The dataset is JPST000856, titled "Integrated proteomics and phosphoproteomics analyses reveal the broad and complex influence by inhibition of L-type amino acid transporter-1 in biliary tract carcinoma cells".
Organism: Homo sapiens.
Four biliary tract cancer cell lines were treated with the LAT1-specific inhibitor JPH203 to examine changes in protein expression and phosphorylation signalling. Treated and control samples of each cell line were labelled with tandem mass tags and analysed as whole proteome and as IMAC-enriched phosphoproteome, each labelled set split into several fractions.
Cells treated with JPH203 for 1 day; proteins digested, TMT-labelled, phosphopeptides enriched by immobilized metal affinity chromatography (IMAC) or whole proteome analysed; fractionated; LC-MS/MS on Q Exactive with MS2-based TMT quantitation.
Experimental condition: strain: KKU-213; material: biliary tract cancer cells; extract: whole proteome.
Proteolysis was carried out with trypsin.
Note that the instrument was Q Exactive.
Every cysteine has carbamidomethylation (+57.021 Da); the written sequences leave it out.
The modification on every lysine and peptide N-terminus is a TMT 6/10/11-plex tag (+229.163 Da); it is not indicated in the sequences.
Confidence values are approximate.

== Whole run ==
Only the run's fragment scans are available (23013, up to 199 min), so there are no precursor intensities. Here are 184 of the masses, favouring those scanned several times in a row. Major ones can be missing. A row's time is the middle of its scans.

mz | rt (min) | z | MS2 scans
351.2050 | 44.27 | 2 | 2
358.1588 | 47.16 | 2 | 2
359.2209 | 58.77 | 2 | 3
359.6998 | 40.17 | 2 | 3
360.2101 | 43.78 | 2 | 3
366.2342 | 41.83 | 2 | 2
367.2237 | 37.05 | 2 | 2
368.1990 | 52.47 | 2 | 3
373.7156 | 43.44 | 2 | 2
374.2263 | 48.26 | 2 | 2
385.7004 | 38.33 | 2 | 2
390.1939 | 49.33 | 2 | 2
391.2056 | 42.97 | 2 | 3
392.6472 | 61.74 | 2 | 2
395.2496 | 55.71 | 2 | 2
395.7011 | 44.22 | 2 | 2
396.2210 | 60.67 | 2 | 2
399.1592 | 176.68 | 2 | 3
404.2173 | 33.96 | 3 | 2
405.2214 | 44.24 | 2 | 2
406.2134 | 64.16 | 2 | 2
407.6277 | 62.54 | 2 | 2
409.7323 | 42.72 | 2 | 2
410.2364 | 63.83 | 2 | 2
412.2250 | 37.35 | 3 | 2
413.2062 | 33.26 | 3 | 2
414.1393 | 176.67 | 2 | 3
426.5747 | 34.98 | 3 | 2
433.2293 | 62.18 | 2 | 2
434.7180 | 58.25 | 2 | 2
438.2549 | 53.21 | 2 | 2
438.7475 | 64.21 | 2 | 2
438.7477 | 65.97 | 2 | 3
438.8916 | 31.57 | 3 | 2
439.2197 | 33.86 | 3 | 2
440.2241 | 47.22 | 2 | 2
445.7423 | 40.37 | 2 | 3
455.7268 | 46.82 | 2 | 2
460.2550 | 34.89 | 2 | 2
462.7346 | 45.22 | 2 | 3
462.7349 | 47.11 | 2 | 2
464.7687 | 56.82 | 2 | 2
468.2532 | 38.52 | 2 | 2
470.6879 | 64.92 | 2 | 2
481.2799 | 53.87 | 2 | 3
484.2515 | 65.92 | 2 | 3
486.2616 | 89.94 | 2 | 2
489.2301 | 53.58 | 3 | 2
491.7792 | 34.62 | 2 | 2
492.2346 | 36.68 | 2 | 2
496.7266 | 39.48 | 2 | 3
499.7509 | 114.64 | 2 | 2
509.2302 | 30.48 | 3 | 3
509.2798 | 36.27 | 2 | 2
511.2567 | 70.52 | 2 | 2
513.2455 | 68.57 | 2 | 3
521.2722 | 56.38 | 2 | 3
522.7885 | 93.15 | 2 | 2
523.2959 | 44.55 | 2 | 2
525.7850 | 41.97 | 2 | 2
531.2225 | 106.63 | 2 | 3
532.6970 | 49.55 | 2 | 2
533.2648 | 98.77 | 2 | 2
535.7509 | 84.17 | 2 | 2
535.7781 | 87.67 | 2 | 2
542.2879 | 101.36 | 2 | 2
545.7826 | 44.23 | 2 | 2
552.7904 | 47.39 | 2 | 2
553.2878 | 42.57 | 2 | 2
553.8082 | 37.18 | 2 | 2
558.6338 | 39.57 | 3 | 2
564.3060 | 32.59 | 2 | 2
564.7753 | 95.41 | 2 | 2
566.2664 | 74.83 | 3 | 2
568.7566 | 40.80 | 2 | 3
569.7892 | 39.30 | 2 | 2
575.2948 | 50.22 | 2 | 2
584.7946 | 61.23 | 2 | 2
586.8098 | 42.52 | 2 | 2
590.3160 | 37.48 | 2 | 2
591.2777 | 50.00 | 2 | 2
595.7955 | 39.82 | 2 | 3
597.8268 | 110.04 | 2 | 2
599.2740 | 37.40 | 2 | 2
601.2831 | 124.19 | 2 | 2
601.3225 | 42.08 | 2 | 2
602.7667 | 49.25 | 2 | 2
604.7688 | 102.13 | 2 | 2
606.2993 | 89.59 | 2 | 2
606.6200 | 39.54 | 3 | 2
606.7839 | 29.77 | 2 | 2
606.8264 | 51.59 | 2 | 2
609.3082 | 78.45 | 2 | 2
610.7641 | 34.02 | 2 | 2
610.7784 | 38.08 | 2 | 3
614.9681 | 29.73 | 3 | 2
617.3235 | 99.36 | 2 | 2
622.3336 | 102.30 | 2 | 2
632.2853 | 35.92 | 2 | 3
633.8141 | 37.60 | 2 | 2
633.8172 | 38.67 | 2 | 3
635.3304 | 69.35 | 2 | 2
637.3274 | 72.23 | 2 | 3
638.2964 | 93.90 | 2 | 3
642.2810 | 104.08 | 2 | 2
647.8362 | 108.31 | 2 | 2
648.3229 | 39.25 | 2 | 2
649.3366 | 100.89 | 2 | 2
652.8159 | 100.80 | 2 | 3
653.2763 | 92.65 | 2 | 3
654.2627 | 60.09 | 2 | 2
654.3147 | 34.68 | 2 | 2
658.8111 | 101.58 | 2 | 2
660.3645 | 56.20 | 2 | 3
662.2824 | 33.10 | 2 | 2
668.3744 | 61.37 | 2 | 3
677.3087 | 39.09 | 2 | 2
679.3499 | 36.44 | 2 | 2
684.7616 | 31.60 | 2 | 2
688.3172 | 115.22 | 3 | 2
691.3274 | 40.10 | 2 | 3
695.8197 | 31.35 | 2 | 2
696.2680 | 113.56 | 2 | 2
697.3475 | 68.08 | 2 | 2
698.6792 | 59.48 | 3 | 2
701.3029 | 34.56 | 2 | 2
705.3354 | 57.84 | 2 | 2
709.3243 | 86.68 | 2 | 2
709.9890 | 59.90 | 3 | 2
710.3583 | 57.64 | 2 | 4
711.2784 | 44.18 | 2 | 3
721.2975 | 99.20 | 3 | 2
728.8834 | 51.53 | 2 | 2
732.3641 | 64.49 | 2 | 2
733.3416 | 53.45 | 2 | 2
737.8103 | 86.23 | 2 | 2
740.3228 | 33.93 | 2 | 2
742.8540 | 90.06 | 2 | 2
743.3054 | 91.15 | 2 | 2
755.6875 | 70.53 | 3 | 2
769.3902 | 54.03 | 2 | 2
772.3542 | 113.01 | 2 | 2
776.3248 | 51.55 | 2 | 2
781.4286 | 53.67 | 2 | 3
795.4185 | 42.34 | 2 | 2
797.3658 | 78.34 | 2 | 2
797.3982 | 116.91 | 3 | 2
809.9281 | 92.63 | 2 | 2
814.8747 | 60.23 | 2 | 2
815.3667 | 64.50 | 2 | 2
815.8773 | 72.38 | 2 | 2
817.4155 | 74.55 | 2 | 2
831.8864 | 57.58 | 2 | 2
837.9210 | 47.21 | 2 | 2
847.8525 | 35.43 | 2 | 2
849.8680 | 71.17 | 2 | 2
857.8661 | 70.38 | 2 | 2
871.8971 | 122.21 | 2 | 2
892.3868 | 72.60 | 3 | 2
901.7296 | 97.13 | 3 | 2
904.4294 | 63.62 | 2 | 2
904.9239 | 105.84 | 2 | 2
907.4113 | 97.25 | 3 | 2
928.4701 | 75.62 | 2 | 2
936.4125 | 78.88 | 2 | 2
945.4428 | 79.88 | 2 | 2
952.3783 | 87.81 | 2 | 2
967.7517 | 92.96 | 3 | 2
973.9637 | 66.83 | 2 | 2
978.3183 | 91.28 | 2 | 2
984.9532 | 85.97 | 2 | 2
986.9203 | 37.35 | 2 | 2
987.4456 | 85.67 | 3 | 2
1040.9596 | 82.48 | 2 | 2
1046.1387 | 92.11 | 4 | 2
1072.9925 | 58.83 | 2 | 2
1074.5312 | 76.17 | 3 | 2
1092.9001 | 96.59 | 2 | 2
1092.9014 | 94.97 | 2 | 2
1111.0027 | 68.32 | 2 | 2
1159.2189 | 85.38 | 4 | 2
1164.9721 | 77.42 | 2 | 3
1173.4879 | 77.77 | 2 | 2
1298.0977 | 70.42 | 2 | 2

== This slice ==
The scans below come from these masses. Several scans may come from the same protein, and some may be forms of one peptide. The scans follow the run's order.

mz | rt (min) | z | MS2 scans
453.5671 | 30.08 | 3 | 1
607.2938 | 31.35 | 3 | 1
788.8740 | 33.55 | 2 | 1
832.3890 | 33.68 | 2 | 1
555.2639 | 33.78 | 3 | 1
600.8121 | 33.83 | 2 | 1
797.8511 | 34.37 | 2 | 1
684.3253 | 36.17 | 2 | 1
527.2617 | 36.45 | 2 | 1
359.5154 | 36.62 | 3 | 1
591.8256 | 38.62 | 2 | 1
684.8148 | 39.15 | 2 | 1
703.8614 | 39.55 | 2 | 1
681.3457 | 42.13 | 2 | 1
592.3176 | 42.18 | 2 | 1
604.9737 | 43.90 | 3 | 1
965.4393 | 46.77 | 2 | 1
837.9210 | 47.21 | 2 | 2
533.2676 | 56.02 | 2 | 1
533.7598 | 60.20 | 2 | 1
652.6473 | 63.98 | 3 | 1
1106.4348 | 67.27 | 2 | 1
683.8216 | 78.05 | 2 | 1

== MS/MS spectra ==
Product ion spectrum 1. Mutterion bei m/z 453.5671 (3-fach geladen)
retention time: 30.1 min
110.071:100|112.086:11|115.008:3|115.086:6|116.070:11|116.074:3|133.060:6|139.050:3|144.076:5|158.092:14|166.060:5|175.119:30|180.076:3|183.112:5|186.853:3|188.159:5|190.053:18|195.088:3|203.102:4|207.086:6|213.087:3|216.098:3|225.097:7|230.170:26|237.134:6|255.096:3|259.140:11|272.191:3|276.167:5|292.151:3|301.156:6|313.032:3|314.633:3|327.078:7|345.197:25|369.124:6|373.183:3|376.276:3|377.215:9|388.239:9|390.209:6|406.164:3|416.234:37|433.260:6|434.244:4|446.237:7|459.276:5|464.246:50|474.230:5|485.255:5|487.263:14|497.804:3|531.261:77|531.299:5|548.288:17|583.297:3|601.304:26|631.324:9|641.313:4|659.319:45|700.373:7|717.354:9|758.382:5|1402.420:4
Candidates, best first:
  DAN(+0.98)QVHSTTR [99%]
Protein: Interferon regulatory factor 2-binding protein 2 (IRF2BP2, Q7Z5L9)
Explained peaks: 175.119 [y1]; 276.167 [y2]; 377.215 [y3]; 464.246 [y4]; 601.304 [y5]; 301.156 [y5^2]; 700.373 [y6]; 345.197 [b1]; 416.234 [b2]; 531.261 [b3]; 659.319 [b4]; 758.382 [b5]; 158.092 [y1-NH3]; 259.140 [y2-NH3]; 446.237 [y4-H2O]; 583.297 [y5-H2O]; 292.151 [y5-H2O^2]; 641.313 [b4-H2O]; 388.239 [a2]; 631.324 [a4]; 203.102 [internal TT]; 207.086 [internal HS-H2O]; 225.097 [internal HS]; 237.134 [internal VH]; 110.071 [immonium H]; 112.086 [immonium R-NH3]; 230.170 [intact tag]

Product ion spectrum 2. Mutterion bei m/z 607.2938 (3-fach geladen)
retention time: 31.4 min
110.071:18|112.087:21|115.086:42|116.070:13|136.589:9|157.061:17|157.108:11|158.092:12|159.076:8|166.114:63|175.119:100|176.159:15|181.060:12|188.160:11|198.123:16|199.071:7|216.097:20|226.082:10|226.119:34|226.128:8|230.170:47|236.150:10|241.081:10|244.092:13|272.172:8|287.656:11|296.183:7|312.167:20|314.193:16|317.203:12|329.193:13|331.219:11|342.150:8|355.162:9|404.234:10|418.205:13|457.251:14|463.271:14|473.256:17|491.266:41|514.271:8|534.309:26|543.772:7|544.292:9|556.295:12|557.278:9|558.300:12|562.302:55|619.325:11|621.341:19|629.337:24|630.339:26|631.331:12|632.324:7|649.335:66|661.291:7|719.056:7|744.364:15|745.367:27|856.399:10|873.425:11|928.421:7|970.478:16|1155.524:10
Candidates, best first:
  SSSASPQEQDQDRR [90%]
Protein: DNA-directed RNA polymerase, mitochondrial (POLRMT, O00411)
Explained peaks: 175.119 [y1]; 331.219 [y2]; 166.114 [y2^2]; 287.656 [y4^2]; 317.203 [b1]; 404.234 [b2]; 491.266 [b3]; 562.302 [b4]; 649.335 [b5]; 157.108 [y1-H2O]; 158.092 [y1-NH3]; 314.193 [y2-NH3]; 556.295 [y4-H2O]; 557.278 [y4-NH3]; 928.421 [y7-H2O]; 473.256 [b3-H2O]; 544.292 [b4-H2O]; 463.271 [a3]; 534.309 [a4]; 621.341 [a5]; 159.076 [internal SA]; 198.123 [internal PQ-CO]; 216.097 [internal QD-CO]; 226.119 [internal PQ]; 244.092 [internal QD]; 355.162 [internal PQE]; 112.087 [immonium R-NH3]; 230.170 [intact tag]

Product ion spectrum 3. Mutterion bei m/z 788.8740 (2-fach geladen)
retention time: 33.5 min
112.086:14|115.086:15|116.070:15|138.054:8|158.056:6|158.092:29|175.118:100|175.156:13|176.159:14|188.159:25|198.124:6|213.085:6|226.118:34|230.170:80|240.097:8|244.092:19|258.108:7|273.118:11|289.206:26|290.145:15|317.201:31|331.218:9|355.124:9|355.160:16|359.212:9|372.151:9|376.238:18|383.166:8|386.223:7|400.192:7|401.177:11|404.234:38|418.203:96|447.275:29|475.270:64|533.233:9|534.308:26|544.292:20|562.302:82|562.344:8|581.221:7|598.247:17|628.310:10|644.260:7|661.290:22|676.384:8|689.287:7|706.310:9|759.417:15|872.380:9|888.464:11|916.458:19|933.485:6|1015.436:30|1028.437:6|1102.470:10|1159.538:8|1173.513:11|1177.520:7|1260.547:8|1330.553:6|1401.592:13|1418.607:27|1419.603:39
Compared with scan 2, the neutral mass is about 243.13 Da lighter. Recurring here: scan 2's b1, b2 and y1.
Candidates, best first:
  SSASPQEQDQDR [99%]
Protein: DNA-directed RNA polymerase, mitochondrial (POLRMT, O00411)
Explained peaks: 175.118 [y1]; 290.145 [y2]; 418.203 [y3]; 533.233 [y4]; 661.290 [y5]; 1015.436 [y8]; 1102.470 [y9]; 1173.513 [y10]; 1260.547 [y11]; 317.201 [b1]; 404.234 [b2]; 475.270 [b3]; 562.302 [b4]; 916.458 [b7]; 1159.538 [b9]; 158.092 [y1-NH3]; 273.118 [y2-NH3]; 400.192 [y3-H2O]; 401.177 [y3-NH3]; 644.260 [y5-NH3]; 386.223 [b2-H2O]; 544.292 [b4-H2O]; 289.206 [a1]; 376.238 [a2]; 447.275 [a3]; 534.308 [a4]; 888.464 [a7]; 198.124 [internal PQ-CO]; 226.118 [internal PQ]; 240.097 [internal QE-H2O]; 244.092 [internal QD]; 258.108 [internal QE]; 355.160 [internal PQE]; 372.151 [internal QDQ]; 598.247 [internal PQEQD]; 112.086 [immonium R-NH3]; 230.170 [intact tag]

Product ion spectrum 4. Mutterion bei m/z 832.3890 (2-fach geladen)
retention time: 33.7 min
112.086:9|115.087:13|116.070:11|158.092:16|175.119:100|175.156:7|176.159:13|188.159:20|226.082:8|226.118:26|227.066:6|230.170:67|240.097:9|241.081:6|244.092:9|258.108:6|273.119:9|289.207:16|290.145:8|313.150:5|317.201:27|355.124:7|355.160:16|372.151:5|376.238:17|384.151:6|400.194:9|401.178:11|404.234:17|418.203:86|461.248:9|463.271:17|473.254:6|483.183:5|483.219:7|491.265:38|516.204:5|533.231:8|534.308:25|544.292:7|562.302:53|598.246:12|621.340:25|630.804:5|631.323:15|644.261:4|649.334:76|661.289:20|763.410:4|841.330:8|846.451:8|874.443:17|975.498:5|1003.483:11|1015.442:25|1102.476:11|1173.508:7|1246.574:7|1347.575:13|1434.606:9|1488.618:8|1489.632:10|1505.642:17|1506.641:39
Compared with scan 3, the neutral mass is about 87.03 Da heavier. The peaks in common include that scan's y1, y2, y3, y4, y5, y8, y9 and y10. Moved by the same mass: that scan's b3 to 562.302 (b4 here), b4 to 649.334 (b5 here), b7 to 1003.483 (b8 here), b9 to 1246.574 (b10 here), y11 to 1347.575 (y12 here).
Candidates, best first:
  SSSASPQEQDQDR [99%]
Protein: DNA-directed RNA polymerase, mitochondrial (POLRMT, O00411)
Explained peaks: 175.119 [y1]; 290.145 [y2]; 418.203 [y3]; 533.231 [y4]; 661.289 [y5]; 1015.442 [y8]; 1102.476 [y9]; 1173.508 [y10]; 1347.575 [y12]; 317.201 [b1]; 404.234 [b2]; 491.265 [b3]; 562.302 [b4]; 649.334 [b5]; 874.443 [b7]; 1003.483 [b8]; 1246.574 [b10]; 158.092 [y1-NH3]; 273.119 [y2-NH3]; 400.194 [y3-H2O]; 401.178 [y3-NH3]; 516.204 [y4-NH3]; 644.261 [y5-NH3]; 473.254 [b3-H2O]; 544.292 [b4-H2O]; 631.323 [b5-H2O]; 289.207 [a1]; 376.238 [a2]; 463.271 [a3]; 534.308 [a4]; 621.340 [a5]; 846.451 [a7]; 975.498 [a8]; 226.118 [internal PQ]; 240.097 [internal QE-H2O]; 244.092 [internal QD]; 258.108 [internal QE]; 313.150 [internal SPQ]; 355.160 [internal PQE]; 372.151 [internal QDQ]; 483.219 [internal PQEQ]; 598.246 [internal PQEQD]; 112.086 [immonium R-NH3]; 230.170 [intact tag]

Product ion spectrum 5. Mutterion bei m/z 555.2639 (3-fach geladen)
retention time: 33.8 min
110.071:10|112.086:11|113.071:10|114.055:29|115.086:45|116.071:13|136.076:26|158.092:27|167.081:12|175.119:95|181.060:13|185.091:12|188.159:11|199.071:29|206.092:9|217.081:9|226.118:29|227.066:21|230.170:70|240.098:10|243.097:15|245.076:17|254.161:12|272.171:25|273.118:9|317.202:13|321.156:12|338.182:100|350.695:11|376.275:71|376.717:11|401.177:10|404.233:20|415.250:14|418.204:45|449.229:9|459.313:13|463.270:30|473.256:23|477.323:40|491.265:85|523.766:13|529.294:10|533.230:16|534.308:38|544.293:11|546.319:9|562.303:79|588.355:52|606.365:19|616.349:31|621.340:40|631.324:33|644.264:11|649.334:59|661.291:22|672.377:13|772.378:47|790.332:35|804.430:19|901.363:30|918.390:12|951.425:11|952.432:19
The same neutral mass as scan 4, in a different charge state and at about the same time. Shared peaks include that scan's b2, b3, b4, b5, y1, y3, y4 and y5.
Candidates, best first:
  SSSASPQEQDQDR [99%]
Protein: DNA-directed RNA polymerase, mitochondrial (POLRMT, O00411)
Explained peaks: 175.119 [y1]; 418.204 [y3]; 533.230 [y4]; 661.291 [y5]; 790.332 [y6]; 918.390 [y7]; 317.202 [b1]; 404.233 [b2]; 491.265 [b3]; 562.303 [b4]; 649.334 [b5]; 158.092 [y1-NH3]; 273.118 [y2-NH3]; 401.177 [y3-NH3]; 644.264 [y5-NH3]; 901.363 [y7-NH3]; 473.256 [b3-H2O]; 544.293 [b4-H2O]; 631.324 [b5-H2O]; 463.270 [a3]; 534.308 [a4]; 621.340 [a5]; 112.086 [immonium R-NH3]; 230.170 [intact tag]

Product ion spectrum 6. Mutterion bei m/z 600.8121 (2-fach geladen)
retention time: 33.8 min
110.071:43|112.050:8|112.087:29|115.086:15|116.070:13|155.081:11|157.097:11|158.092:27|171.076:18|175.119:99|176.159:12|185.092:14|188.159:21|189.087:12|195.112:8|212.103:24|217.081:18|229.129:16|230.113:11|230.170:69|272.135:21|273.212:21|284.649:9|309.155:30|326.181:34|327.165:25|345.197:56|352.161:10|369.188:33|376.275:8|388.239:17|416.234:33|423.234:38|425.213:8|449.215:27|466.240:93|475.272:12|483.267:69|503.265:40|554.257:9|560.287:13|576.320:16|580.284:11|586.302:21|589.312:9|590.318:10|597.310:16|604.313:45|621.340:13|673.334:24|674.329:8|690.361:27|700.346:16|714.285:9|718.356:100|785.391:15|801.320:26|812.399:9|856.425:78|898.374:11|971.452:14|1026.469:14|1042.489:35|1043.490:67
Candidates, best first:
  DASTNPPNR [99%]
Protein: Pericentriolar material 1 protein (PCM1, Q15154)
Explained peaks: 175.119 [y1]; 483.267 [y4]; 597.310 [y5]; 785.391 [y7]; 856.425 [y8]; 345.197 [b1]; 416.234 [b2]; 503.265 [b3]; 604.313 [b4]; 718.356 [b5]; 158.092 [y1-NH3]; 272.135 [y2-NH3]; 369.188 [y3-NH3]; 466.240 [y4-NH3]; 580.284 [y5-NH3]; 586.302 [b4-H2O]; 700.346 [b5-H2O]; 388.239 [a2]; 475.272 [a3]; 576.320 [a4]; 690.361 [a5]; 171.076 [internal ST-H2O]; 189.087 [internal ST]; 195.112 [internal PP]; 212.103 [internal NP]; 309.155 [internal NPP]; 112.087 [immonium R-NH3]; 230.170 [intact tag]

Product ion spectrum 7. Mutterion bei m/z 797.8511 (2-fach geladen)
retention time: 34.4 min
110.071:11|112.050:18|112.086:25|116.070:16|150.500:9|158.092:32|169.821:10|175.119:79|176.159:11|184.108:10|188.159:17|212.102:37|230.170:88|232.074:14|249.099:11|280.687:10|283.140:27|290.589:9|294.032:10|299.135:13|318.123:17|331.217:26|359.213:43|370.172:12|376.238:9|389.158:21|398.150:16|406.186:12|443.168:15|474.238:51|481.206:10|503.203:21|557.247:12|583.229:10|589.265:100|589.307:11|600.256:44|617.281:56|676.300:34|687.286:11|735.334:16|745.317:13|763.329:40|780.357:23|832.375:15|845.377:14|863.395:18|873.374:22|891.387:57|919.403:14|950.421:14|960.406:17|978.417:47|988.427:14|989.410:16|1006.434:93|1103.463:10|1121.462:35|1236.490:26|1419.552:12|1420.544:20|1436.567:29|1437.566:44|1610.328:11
Candidates, best first:
  EDDSSQSPNACR [99%]
Protein: Endoplasmic reticulum-Golgi intermediate compartment protein 2 (ERGIC2, Q96RQ1)
Explained peaks: 175.119 [y1]; 406.186 [y3]; 617.281 [y5]; 832.375 [y7]; 919.403 [y8]; 1006.434 [y9]; 1121.462 [y10]; 1236.490 [y11]; 359.213 [b1]; 474.238 [b2]; 589.265 [b3]; 676.300 [b4]; 763.329 [b5]; 891.387 [b6]; 978.417 [b7]; 158.092 [y1-NH3]; 318.123 [y2-NH3]; 389.158 [y3-NH3]; 503.203 [y4-NH3]; 600.256 [y5-NH3]; 687.286 [y6-NH3]; 988.427 [y9-H2O]; 989.410 [y9-NH3]; 745.317 [b5-H2O]; 873.374 [b6-H2O]; 960.406 [b7-H2O]; 331.217 [a1]; 735.334 [a5]; 863.395 [a6]; 950.421 [a7]; 184.108 [internal PN-CO]; 212.102 [internal PN]; 232.074 [internal AC]; 283.140 [internal PNA]; 299.135 [internal SPN]; 370.172 [internal SPNA]; 443.168 [internal PNAC]; 112.086 [immonium R-NH3]; 230.170 [intact tag]

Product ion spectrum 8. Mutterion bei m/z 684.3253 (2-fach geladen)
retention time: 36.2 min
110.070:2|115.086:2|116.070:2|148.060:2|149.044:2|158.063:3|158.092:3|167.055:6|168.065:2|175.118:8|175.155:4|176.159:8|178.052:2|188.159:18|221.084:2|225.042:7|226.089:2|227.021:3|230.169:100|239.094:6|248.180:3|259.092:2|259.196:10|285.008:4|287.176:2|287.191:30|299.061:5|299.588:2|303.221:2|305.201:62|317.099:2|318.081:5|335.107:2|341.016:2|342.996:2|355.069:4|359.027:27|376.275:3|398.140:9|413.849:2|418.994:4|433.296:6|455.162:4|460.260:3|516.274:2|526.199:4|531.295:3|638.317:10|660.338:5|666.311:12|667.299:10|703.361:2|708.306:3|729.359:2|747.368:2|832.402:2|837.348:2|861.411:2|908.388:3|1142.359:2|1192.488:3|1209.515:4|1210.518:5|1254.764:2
Candidates, best first:
  TEAESNSNMR [90%]
Protein: Pericentriolar material 1 protein (PCM1, Q15154)
Explained peaks: 175.118 [y1]; 708.306 [y6]; 837.348 [y7]; 908.388 [y8]; 460.260 [b2]; 531.295 [b3]; 660.338 [b4]; 747.368 [b5]; 861.411 [b6]; 158.092 [y1-NH3]; 729.359 [b5-H2O]; 303.221 [a1]; 230.169 [intact tag]

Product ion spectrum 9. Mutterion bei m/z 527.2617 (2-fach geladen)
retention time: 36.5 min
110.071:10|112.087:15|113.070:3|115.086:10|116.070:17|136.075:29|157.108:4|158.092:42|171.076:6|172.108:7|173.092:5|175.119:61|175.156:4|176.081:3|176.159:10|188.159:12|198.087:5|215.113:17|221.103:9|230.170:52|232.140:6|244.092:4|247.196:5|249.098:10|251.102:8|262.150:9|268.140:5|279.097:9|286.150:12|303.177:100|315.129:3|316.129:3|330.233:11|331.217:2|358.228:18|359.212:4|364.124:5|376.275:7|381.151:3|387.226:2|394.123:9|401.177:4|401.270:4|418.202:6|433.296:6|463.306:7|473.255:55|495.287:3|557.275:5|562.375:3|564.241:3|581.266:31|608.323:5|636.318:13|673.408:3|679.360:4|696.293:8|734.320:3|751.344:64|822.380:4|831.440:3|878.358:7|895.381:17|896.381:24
Candidates, best first:
  QDYDAGR [98%]
Protein: Nuclear cap-binding protein subunit 2 (NCBP2, P52298)
Explained peaks: 175.119 [y1]; 232.140 [y2]; 303.177 [y3]; 418.202 [y4]; 581.266 [y5]; 696.293 [y6]; 358.228 [b1]; 473.255 [b2]; 636.318 [b3]; 751.344 [b4]; 822.380 [b5]; 157.108 [y1-H2O]; 158.092 [y1-NH3]; 215.113 [y2-NH3]; 286.150 [y3-NH3]; 401.177 [y4-NH3]; 564.241 [y5-NH3]; 734.320 [b4-NH3]; 330.233 [a1]; 608.323 [a3]; 244.092 [internal DAG]; 251.102 [internal DY-CO]; 279.097 [internal DY]; 394.123 [internal DYD]; 112.087 [immonium R-NH3]; 136.075 [immonium Y]; 230.170 [intact tag]

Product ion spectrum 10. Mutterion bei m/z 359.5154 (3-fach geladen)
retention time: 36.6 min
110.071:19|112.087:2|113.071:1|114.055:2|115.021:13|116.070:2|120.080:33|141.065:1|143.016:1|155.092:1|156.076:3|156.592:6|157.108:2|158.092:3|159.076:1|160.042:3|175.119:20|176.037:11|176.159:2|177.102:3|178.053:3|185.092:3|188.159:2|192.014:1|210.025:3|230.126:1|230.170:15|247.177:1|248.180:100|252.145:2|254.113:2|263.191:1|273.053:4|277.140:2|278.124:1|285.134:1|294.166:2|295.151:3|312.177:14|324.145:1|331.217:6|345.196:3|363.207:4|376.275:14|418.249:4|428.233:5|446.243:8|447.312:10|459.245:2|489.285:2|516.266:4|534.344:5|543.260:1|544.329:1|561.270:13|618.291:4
Candidates, best first:
  ESDGFHR [99%]
Protein: Procollagen-lysine,2-oxoglutarate 5-dioxygenase 2 (PLOD2, O00469)
Explained peaks: 175.119 [y1]; 312.177 [y2]; 156.592 [y2^2]; 459.245 [y3]; 230.126 [y3^2]; 516.266 [y4]; 446.243 [b2]; 561.270 [b3]; 618.291 [b4]; 157.108 [y1-H2O]; 158.092 [y1-NH3]; 294.166 [y2-H2O]; 295.151 [y2-NH3]; 428.233 [b2-H2O]; 543.260 [b3-H2O]; 331.217 [a1]; 418.249 [a2]; 110.071 [immonium H]; 112.087 [immonium R-NH3]; 120.080 [immonium F]; 230.170 [intact tag]

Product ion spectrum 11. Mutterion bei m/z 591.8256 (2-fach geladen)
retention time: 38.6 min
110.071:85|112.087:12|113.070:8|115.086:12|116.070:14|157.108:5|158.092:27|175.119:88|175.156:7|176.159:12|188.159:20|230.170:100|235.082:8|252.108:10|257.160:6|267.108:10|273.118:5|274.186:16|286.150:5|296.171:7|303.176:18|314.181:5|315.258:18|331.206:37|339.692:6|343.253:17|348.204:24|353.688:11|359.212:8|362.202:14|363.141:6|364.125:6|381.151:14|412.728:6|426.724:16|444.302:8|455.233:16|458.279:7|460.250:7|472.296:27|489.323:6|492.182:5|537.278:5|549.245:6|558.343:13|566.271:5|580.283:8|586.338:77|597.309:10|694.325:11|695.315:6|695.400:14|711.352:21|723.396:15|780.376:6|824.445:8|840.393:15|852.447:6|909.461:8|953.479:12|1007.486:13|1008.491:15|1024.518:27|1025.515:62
Candidates, best first:
  IENHEGVR [99%]
Protein: Pyruvate kinase PKM (PKM, P14618)
Explained peaks: 175.119 [y1]; 274.186 [y2]; 331.206 [y3]; 460.250 [y4]; 597.309 [y5]; 711.352 [y6]; 840.393 [y7]; 343.253 [b1]; 472.296 [b2]; 586.338 [b3]; 723.396 [b4]; 362.202 [b4^2]; 852.447 [b5]; 426.724 [b5^2]; 909.461 [b6]; 455.233 [b6^2]; 157.108 [y1-H2O]; 158.092 [y1-NH3]; 257.160 [y2-NH3]; 314.181 [y3-NH3]; 580.283 [y5-NH3]; 694.325 [y6-NH3]; 353.688 [b4-NH3^2]; 315.258 [a1]; 444.302 [a2]; 558.343 [a3]; 695.400 [a4]; 824.445 [a5]; 252.108 [internal NH]; 267.108 [internal HE]; 363.141 [internal ENH-H2O]; 381.151 [internal ENH]; 110.071 [immonium H]; 112.087 [immonium R-NH3]; 230.170 [intact tag]

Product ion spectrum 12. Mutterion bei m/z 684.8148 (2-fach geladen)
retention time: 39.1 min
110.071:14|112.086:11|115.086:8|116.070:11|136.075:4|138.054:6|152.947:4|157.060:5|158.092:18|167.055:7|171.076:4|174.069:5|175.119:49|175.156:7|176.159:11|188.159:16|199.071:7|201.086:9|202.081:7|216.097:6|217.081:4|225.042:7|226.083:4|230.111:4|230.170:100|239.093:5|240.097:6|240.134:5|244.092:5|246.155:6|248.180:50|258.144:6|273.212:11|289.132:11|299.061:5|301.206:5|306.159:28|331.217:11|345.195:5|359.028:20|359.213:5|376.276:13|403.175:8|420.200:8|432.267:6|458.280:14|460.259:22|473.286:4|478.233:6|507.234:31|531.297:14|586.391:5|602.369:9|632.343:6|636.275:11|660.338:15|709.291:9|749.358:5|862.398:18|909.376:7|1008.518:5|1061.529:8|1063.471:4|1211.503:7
Compared with scan 8, this peptide measures about 0.98 Da heavier. The peaks in common include scan 8's b2, b3, b4 and y1. Moved by the same mass: that scan's b6 to 862.398, y6 to 709.291, y8 to 909.376.
Candidates, best first:
  TEAESN(+0.98)SNMR [99%]
Protein: Pericentriolar material 1 protein (PCM1, Q15154)
Explained peaks: 175.119 [y1]; 306.159 [y2]; 420.200 [y3]; 507.234 [y4]; 709.291 [y6]; 909.376 [y8]; 331.217 [b1]; 460.259 [b2]; 531.297 [b3]; 660.338 [b4]; 862.398 [b6]; 1063.471 [b8]; 158.092 [y1-NH3]; 289.132 [y2-NH3]; 403.175 [y3-NH3]; 432.267 [a2]; 632.343 [a4]; 112.086 [immonium R-NH3]; 230.170 [intact tag]

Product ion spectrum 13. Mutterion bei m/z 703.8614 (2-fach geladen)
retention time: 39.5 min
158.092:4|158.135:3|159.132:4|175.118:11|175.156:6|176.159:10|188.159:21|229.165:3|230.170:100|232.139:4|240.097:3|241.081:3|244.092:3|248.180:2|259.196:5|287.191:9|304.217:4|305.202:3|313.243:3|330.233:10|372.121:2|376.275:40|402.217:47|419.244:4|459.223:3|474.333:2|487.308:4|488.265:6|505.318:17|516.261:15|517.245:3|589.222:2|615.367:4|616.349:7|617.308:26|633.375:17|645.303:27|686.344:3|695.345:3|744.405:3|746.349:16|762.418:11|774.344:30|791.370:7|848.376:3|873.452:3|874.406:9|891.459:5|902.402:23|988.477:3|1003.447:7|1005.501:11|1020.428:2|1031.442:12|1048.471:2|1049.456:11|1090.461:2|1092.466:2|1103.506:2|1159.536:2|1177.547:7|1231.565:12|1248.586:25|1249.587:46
Candidates, best first:
  GDNEEQEK [99%]
Protein: Nuclear cap-binding protein subunit 2 (NCBP2, P52298)
Explained peaks: 376.275 [y1]; 505.318 [y2]; 633.375 [y3]; 762.418 [y4]; 891.459 [y5]; 1005.501 [y6]; 287.191 [b1]; 402.217 [b2]; 516.261 [b3]; 645.303 [b4]; 774.344 [b5]; 902.402 [b6]; 1031.442 [b7]; 487.308 [y2-H2O]; 615.367 [y3-H2O]; 616.349 [y3-NH3]; 744.405 [y4-H2O]; 873.452 [y5-H2O]; 988.477 [y6-NH3]; 1103.506 [y7-NH3]; 259.196 [a1]; 488.265 [a3]; 617.308 [a4]; 746.349 [a5]; 874.406 [a6]; 1003.447 [a7]; 695.345 [prec-NH3^2]; 244.092 [internal NE]; 230.170 [intact tag]

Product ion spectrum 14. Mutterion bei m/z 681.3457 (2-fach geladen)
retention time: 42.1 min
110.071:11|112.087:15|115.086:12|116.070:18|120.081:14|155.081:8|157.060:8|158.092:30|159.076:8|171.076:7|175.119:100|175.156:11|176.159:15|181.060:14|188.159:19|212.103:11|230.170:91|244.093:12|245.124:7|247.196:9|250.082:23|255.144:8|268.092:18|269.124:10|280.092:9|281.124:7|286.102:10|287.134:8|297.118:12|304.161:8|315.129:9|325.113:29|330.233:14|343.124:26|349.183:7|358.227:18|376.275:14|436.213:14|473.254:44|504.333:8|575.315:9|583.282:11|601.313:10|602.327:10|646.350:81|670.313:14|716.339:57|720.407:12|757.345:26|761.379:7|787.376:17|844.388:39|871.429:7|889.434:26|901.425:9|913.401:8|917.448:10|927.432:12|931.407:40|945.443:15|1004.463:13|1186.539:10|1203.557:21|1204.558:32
Candidates, best first:
  QDQDAGTIER [99%]
Protein: DNA-directed RNA polymerase, mitochondrial (POLRMT, O00411)
Explained peaks: 175.119 [y1]; 304.161 [y2]; 575.315 [y5]; 646.350 [y6]; 761.379 [y7]; 889.434 [y8]; 1004.463 [y9]; 358.227 [b1]; 473.254 [b2]; 601.313 [b3]; 716.339 [b4]; 787.376 [b5]; 945.443 [b7]; 158.092 [y1-NH3]; 287.134 [y2-NH3]; 871.429 [y8-H2O]; 436.213 [y8-H2O^2]; 927.432 [b7-H2O]; 330.233 [a1]; 917.448 [a7]; 159.076 [internal GT]; 244.093 [internal DQ]; 315.129 [internal QDA]; 112.087 [immonium R-NH3]; 230.170 [intact tag]

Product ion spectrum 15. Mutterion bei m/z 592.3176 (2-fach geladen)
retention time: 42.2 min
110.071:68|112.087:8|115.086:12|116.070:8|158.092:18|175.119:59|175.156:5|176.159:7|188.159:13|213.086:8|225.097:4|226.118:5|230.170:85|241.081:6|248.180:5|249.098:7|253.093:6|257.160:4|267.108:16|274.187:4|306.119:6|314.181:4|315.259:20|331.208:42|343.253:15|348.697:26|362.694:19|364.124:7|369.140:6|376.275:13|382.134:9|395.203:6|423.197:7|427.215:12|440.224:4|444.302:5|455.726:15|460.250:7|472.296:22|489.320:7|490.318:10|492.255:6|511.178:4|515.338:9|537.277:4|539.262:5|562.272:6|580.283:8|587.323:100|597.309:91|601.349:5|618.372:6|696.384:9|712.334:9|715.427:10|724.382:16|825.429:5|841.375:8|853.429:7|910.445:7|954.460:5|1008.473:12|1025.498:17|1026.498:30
Against scan 11, this peptide measures about 0.98 Da heavier. Shared peaks include scan 11's b1, b2, y1, y2, y3, y4 and y5. Moved by the same mass, divided by the ion's charge: that scan's b3 to 587.323, b4 to 724.382, b4^2 to 362.694, b5 to 853.429, b5^2 to 427.215.
Candidates, best first:
  IEN(+0.98)HEGVR [99%]
Protein: Pyruvate kinase PKM (PKM, P14618)
Explained peaks: 175.119 [y1]; 274.187 [y2]; 331.208 [y3]; 460.250 [y4]; 597.309 [y5]; 712.334 [y6]; 841.375 [y7]; 343.253 [b1]; 472.296 [b2]; 587.323 [b3]; 724.382 [b4]; 362.694 [b4^2]; 853.429 [b5]; 427.215 [b5^2]; 910.445 [b6]; 455.726 [b6^2]; 158.092 [y1-NH3]; 257.160 [y2-NH3]; 314.181 [y3-NH3]; 580.283 [y5-NH3]; 315.259 [a1]; 444.302 [a2]; 696.384 [a4]; 825.429 [a5]; 225.097 [internal N(+0.98)H-CO]; 249.098 [internal HE-H2O]; 253.093 [internal N(+0.98)H]; 267.108 [internal HE]; 364.124 [internal EN(+0.98)H-H2O]; 382.134 [internal EN(+0.98)H]; 423.197 [internal HEGV]; 511.178 [internal EN(+0.98)HE]; 110.071 [immonium H]; 112.087 [immonium R-NH3]; 230.170 [intact tag]

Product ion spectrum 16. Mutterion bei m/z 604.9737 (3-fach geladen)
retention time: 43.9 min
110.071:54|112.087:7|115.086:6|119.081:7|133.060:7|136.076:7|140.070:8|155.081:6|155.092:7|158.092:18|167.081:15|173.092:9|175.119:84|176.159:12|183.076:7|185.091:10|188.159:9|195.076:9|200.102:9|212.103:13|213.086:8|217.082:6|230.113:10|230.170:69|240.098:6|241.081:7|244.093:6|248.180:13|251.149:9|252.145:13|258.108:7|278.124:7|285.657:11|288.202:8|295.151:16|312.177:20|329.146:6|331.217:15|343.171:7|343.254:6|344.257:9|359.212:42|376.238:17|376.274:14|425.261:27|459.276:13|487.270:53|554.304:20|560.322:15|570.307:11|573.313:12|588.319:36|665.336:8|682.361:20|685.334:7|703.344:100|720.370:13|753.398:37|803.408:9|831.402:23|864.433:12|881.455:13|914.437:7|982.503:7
Candidates, best first:
  EQTDQTQAQELHR [99%]
Protein: 12S rRNA N(4)-cytidine methyltransferase METTL15 (METTL15, A6NJ78)
Explained peaks: 175.119 [y1]; 312.177 [y2]; 425.261 [y3]; 554.304 [y4]; 682.361 [y5]; 753.398 [y6]; 881.455 [y7]; 982.503 [y8]; 359.212 [b1]; 487.270 [b2]; 588.319 [b3]; 703.344 [b4]; 831.402 [b5]; 158.092 [y1-NH3]; 295.151 [y2-NH3]; 665.336 [y5-NH3]; 864.433 [y7-NH3]; 570.307 [b3-H2O]; 685.334 [b4-H2O]; 914.437 [b6-H2O]; 331.217 [a1]; 459.276 [a2]; 560.322 [a3]; 803.408 [a5]; 200.102 [internal QA]; 212.103 [internal QT-H2O]; 217.082 [internal TD]; 230.113 [internal QT]; 240.098 [internal QE-H2O]; 244.093 [internal DQ]; 251.149 [internal LH]; 258.108 [internal QE]; 329.146 [internal AQE]; 110.071 [immonium H]; 112.087 [immonium R-NH3]; 230.170 [intact tag]

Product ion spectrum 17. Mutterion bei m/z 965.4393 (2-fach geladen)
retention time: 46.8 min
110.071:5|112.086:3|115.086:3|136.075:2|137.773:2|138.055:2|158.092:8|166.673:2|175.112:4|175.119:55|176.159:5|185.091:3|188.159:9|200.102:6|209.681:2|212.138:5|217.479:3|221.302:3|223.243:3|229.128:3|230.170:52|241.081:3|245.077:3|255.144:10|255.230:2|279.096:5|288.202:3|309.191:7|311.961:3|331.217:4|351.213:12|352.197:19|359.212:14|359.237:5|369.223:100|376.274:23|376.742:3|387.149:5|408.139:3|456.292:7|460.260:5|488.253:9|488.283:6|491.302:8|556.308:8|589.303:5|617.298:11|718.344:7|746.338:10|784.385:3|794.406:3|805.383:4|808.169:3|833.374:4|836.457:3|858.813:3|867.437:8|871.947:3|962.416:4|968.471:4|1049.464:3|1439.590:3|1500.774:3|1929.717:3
Candidates, best first:
  EEEESESSTSDDK [90%]
Protein: Transcription termination factor 4, mitochondrial (MTERF4, Q7Z6M4)
Explained peaks: 376.274 [y1]; 491.302 [y2]; 794.406 [y5]; 968.471 [y7]; 359.212 [b1]; 488.253 [b2]; 617.298 [b3]; 746.338 [b4]; 833.374 [b5]; 962.416 [b6]; 1439.590 [b11]; 331.217 [a1]; 460.260 [a2]; 589.303 [a3]; 718.344 [a4]; 230.170 [intact tag]

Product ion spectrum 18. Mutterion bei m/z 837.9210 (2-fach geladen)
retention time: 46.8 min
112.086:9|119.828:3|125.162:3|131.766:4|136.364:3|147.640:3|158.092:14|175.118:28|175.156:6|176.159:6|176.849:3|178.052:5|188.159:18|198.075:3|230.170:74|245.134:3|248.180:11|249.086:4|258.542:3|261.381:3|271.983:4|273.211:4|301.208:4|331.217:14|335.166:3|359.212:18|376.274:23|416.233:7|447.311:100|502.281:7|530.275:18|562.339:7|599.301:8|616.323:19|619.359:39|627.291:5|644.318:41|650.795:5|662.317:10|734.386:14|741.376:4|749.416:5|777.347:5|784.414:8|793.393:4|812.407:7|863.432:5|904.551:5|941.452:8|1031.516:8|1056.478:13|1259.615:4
Candidates, best first:
  EGNNPAEN(+0.98)GDAK [99%]
Protein: Non-histone chromosomal protein HMG-17 (HMGN2, P05204)
Explained peaks: 376.274 [y1]; 447.311 [y2]; 562.339 [y3]; 619.359 [y4]; 734.386 [y5]; 863.432 [y6]; 1031.516 [y8]; 359.212 [b1]; 416.233 [b2]; 530.275 [b3]; 644.318 [b4]; 741.376 [b5]; 812.407 [b6]; 941.452 [b7]; 1056.478 [b8]; 627.291 [b4-NH3]; 331.217 [a1]; 502.281 [a3]; 616.323 [a4]; 784.414 [a6]; 230.170 [intact tag]

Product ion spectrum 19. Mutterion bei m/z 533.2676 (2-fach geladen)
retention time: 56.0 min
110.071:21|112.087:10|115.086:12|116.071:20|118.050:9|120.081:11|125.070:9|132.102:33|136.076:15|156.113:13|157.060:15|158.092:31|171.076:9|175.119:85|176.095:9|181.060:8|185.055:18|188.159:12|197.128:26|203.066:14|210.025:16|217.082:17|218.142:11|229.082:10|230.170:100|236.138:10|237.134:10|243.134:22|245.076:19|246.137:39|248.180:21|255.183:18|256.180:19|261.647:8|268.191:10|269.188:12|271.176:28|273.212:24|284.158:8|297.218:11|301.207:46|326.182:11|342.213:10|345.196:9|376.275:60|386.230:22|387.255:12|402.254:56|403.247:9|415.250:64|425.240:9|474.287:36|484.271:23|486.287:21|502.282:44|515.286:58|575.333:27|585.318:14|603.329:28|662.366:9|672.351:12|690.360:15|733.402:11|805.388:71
Candidates, best first:
  ANSTSDEL [99%]
Protein: Multiple inositol polyphosphate phosphatase 1 (MINPP1, Q9UNW1)
Explained peaks: 132.102 [y1]; 301.207 [b1]; 415.250 [b2]; 502.282 [b3]; 603.329 [b4]; 690.360 [b5]; 805.388 [b6]; 243.134 [y2-H2O]; 484.271 [b3-H2O]; 585.318 [b4-H2O]; 672.351 [b5-H2O]; 273.212 [a1]; 387.255 [a2]; 474.287 [a3]; 575.333 [a4]; 662.366 [a5]; 230.170 [intact tag]

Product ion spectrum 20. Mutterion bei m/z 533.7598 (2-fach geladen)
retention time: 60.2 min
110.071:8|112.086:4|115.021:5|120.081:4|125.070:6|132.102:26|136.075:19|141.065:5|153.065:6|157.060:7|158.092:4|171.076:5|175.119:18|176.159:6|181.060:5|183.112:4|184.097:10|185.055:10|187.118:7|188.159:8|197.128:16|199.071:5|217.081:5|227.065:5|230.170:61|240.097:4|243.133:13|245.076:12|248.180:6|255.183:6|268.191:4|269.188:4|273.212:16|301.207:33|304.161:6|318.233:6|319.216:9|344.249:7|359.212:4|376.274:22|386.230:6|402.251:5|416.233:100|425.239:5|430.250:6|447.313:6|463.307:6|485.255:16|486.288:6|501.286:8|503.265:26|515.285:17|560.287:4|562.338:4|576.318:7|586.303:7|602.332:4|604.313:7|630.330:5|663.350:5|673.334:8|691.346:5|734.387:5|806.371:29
Compared with scan 19, the neutral mass is about 0.98 Da heavier. Shared peaks include scan 19's b1 and y1. Shifted by that mass: scan 19's b2 to 416.233, b3 to 503.265, b4 to 604.313, b5 to 691.346, b6 to 806.371.
Candidates, best first:
  AN(+0.98)STSDEL [99%]
Protein: Multiple inositol polyphosphate phosphatase 1 (MINPP1, Q9UNW1)
Explained peaks: 132.102 [y1]; 301.207 [b1]; 416.233 [b2]; 503.265 [b3]; 604.313 [b4]; 691.346 [b5]; 806.371 [b6]; 243.133 [y2-H2O]; 485.255 [b3-H2O]; 586.303 [b4-H2O]; 673.334 [b5-H2O]; 273.212 [a1]; 576.318 [a4]; 663.350 [a5]; 217.081 [internal DE-CO]; 227.065 [internal DE-H2O]; 245.076 [internal DE]; 230.170 [intact tag]

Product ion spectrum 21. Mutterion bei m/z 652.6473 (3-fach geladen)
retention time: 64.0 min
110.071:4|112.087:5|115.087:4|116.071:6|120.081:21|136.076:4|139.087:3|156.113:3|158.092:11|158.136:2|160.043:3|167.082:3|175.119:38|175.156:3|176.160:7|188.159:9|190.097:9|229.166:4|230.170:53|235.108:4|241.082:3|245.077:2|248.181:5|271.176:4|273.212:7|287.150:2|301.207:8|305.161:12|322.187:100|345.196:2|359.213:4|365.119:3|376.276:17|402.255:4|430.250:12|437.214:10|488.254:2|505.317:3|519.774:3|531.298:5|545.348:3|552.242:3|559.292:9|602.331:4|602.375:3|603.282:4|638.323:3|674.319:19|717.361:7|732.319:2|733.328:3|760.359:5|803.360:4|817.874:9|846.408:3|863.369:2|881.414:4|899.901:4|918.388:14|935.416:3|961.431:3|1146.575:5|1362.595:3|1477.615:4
Candidates, best first:
  AEEDEDKEDDFR [99%]
Protein: Palmitoyltransferase ZDHHC5 (ZDHHC5, Q9C0B5)
Explained peaks: 175.119 [y1]; 322.187 [y2]; 437.214 [y3]; 552.242 [y4]; 519.774 [y6^2]; 301.207 [b1]; 430.250 [b2]; 559.292 [b3]; 674.319 [b4]; 803.360 [b5]; 918.388 [b6]; 638.323 [b7^2]; 760.359 [b9^2]; 817.874 [b10^2]; 158.092 [y1-NH3]; 305.161 [y2-NH3]; 273.212 [a1]; 402.255 [a2]; 531.298 [a3]; 245.077 [internal ED]; 602.331 [internal EDK]; 717.361 [internal DEDK]; 112.087 [immonium R-NH3]; 120.081 [immonium F]; 230.170 [intact tag]

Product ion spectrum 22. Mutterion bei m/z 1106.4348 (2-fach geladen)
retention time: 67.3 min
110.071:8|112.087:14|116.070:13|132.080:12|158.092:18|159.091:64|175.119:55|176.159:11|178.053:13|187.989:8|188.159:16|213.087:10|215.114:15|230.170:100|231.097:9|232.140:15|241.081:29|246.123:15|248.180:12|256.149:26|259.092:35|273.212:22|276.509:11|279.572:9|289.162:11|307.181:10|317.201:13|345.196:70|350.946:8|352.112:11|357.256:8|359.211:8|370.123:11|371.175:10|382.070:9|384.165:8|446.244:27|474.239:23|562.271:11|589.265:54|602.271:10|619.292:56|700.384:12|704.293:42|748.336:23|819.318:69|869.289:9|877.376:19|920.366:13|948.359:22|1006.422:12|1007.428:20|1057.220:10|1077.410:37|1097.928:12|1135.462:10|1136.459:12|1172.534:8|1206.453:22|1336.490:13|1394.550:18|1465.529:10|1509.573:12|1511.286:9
Candidates, best first:
  DEDDDEEEEEEGGSWGR [99%]
Protein: HCLS1-associated protein X-1 (HAX1, O00165)
Explained peaks: 175.119 [y1]; 232.140 [y2]; 562.271 [y5]; 619.292 [y6]; 748.336 [y7]; 877.376 [y8]; 1006.422 [y9]; 1135.462 [y10]; 345.196 [b1]; 474.239 [b2]; 589.265 [b3]; 704.293 [b4]; 819.318 [b5]; 948.359 [b6]; 1077.410 [b7]; 1206.453 [b8]; 158.092 [y1-NH3]; 215.114 [y2-NH3]; 602.271 [y6-NH3]; 317.201 [a1]; 446.244 [a2]; 920.366 [a6]; 1097.928 [prec-NH3^2]; 231.097 [internal EE-CO]; 241.081 [internal EE-H2O]; 259.092 [internal EE]; 112.087 [immonium R-NH3]; 159.091 [immonium W]; 230.170 [intact tag]; 1136.459 [y10 isotope]

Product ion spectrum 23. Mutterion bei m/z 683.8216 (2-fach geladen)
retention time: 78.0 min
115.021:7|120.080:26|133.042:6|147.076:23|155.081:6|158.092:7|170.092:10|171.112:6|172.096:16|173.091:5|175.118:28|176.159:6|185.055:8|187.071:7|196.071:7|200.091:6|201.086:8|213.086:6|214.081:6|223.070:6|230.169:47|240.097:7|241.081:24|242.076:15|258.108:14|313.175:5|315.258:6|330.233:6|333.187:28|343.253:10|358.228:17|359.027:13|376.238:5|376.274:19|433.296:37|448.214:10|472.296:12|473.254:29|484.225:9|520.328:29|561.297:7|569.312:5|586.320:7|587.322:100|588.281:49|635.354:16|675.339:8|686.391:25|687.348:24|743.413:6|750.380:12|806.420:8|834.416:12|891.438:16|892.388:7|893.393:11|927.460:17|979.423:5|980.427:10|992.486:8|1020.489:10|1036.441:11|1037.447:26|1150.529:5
Candidates, best first:
  QN(+0.98)DVFGEAEQ [98%]
Protein: Rab GDP dissociation inhibitor alpha (GDI1, P31150)
Explained peaks: 147.076 [y1]; 358.228 [b1]; 473.254 [b2]; 588.281 [b3]; 687.348 [b4]; 834.416 [b5]; 891.438 [b6]; 1020.489 [b7]; 258.108 [y2-H2O]; 330.233 [a1]; 806.420 [a5]; 992.486 [a7]; 120.080 [immonium F]; 230.169 [intact tag]

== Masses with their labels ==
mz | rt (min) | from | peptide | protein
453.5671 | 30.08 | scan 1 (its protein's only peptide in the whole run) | DAN(+0.98)QVHSTTR | IRF2BP2 (rests on one peptide)
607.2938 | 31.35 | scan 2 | SSSASPQEQDQDRR | POLRMT
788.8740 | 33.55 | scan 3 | SSASPQEQDQDR | POLRMT
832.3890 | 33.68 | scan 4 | SSSASPQEQDQDR | POLRMT
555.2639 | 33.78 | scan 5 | SSSASPQEQDQDR | POLRMT
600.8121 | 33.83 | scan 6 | DASTNPPNR | PCM1
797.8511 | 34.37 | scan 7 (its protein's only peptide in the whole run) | EDDSSQSPNACR | ERGIC2 (rests on one peptide)
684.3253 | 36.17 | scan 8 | TEAESNSNMR | PCM1
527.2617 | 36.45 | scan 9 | QDYDAGR | NCBP2
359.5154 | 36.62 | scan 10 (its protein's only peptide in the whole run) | ESDGFHR | PLOD2 (rests on one peptide)
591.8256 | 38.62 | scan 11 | IENHEGVR | PKM
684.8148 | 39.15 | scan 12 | TEAESN(+0.98)SNMR | PCM1
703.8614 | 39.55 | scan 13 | GDNEEQEK | NCBP2
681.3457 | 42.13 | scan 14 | QDQDAGTIER | POLRMT
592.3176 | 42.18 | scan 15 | IEN(+0.98)HEGVR | PKM
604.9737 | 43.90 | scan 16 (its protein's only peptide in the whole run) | EQTDQTQAQELHR | METTL15 (rests on one peptide)
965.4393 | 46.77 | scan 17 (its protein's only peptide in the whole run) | EEEESESSTSDDK | MTERF4 (rests on one peptide)
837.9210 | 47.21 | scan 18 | EGNNPAEN(+0.98)GDAK | HMGN2
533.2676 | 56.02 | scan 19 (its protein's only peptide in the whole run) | ANSTSDEL | MINPP1 (rests on one peptide)
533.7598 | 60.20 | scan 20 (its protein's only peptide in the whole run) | AN(+0.98)STSDEL | MINPP1 (rests on one peptide)
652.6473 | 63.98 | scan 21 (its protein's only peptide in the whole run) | AEEDEDKEDDFR | ZDHHC5 (rests on one peptide)
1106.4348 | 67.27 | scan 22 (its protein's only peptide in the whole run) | DEDDDEEEEEEGGSWGR | HAX1 (rests on one peptide)
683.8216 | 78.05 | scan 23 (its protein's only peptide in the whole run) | QN(+0.98)DVFGEAEQ | GDI1 (rests on one peptide)

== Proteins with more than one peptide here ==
- Scans 2, 3, 4, 5 and 14: 4 peptides of DNA-directed RNA polymerase, mitochondrial (POLRMT, O00411). These scans cover residues 41-54 and 309-318 of its 1230 residues.
- Scans 6, 8 and 12: 2 peptides of Pericentriolar material 1 protein (PCM1, Q15154). These scans cover residues 155-163 and 1532-1541 of its 2024 residues.
- Scans 9 and 13: 2 peptides of Nuclear cap-binding protein subunit 2 (NCBP2, P52298). These scans cover residues 27-34 and 140-146 of its 156 residues.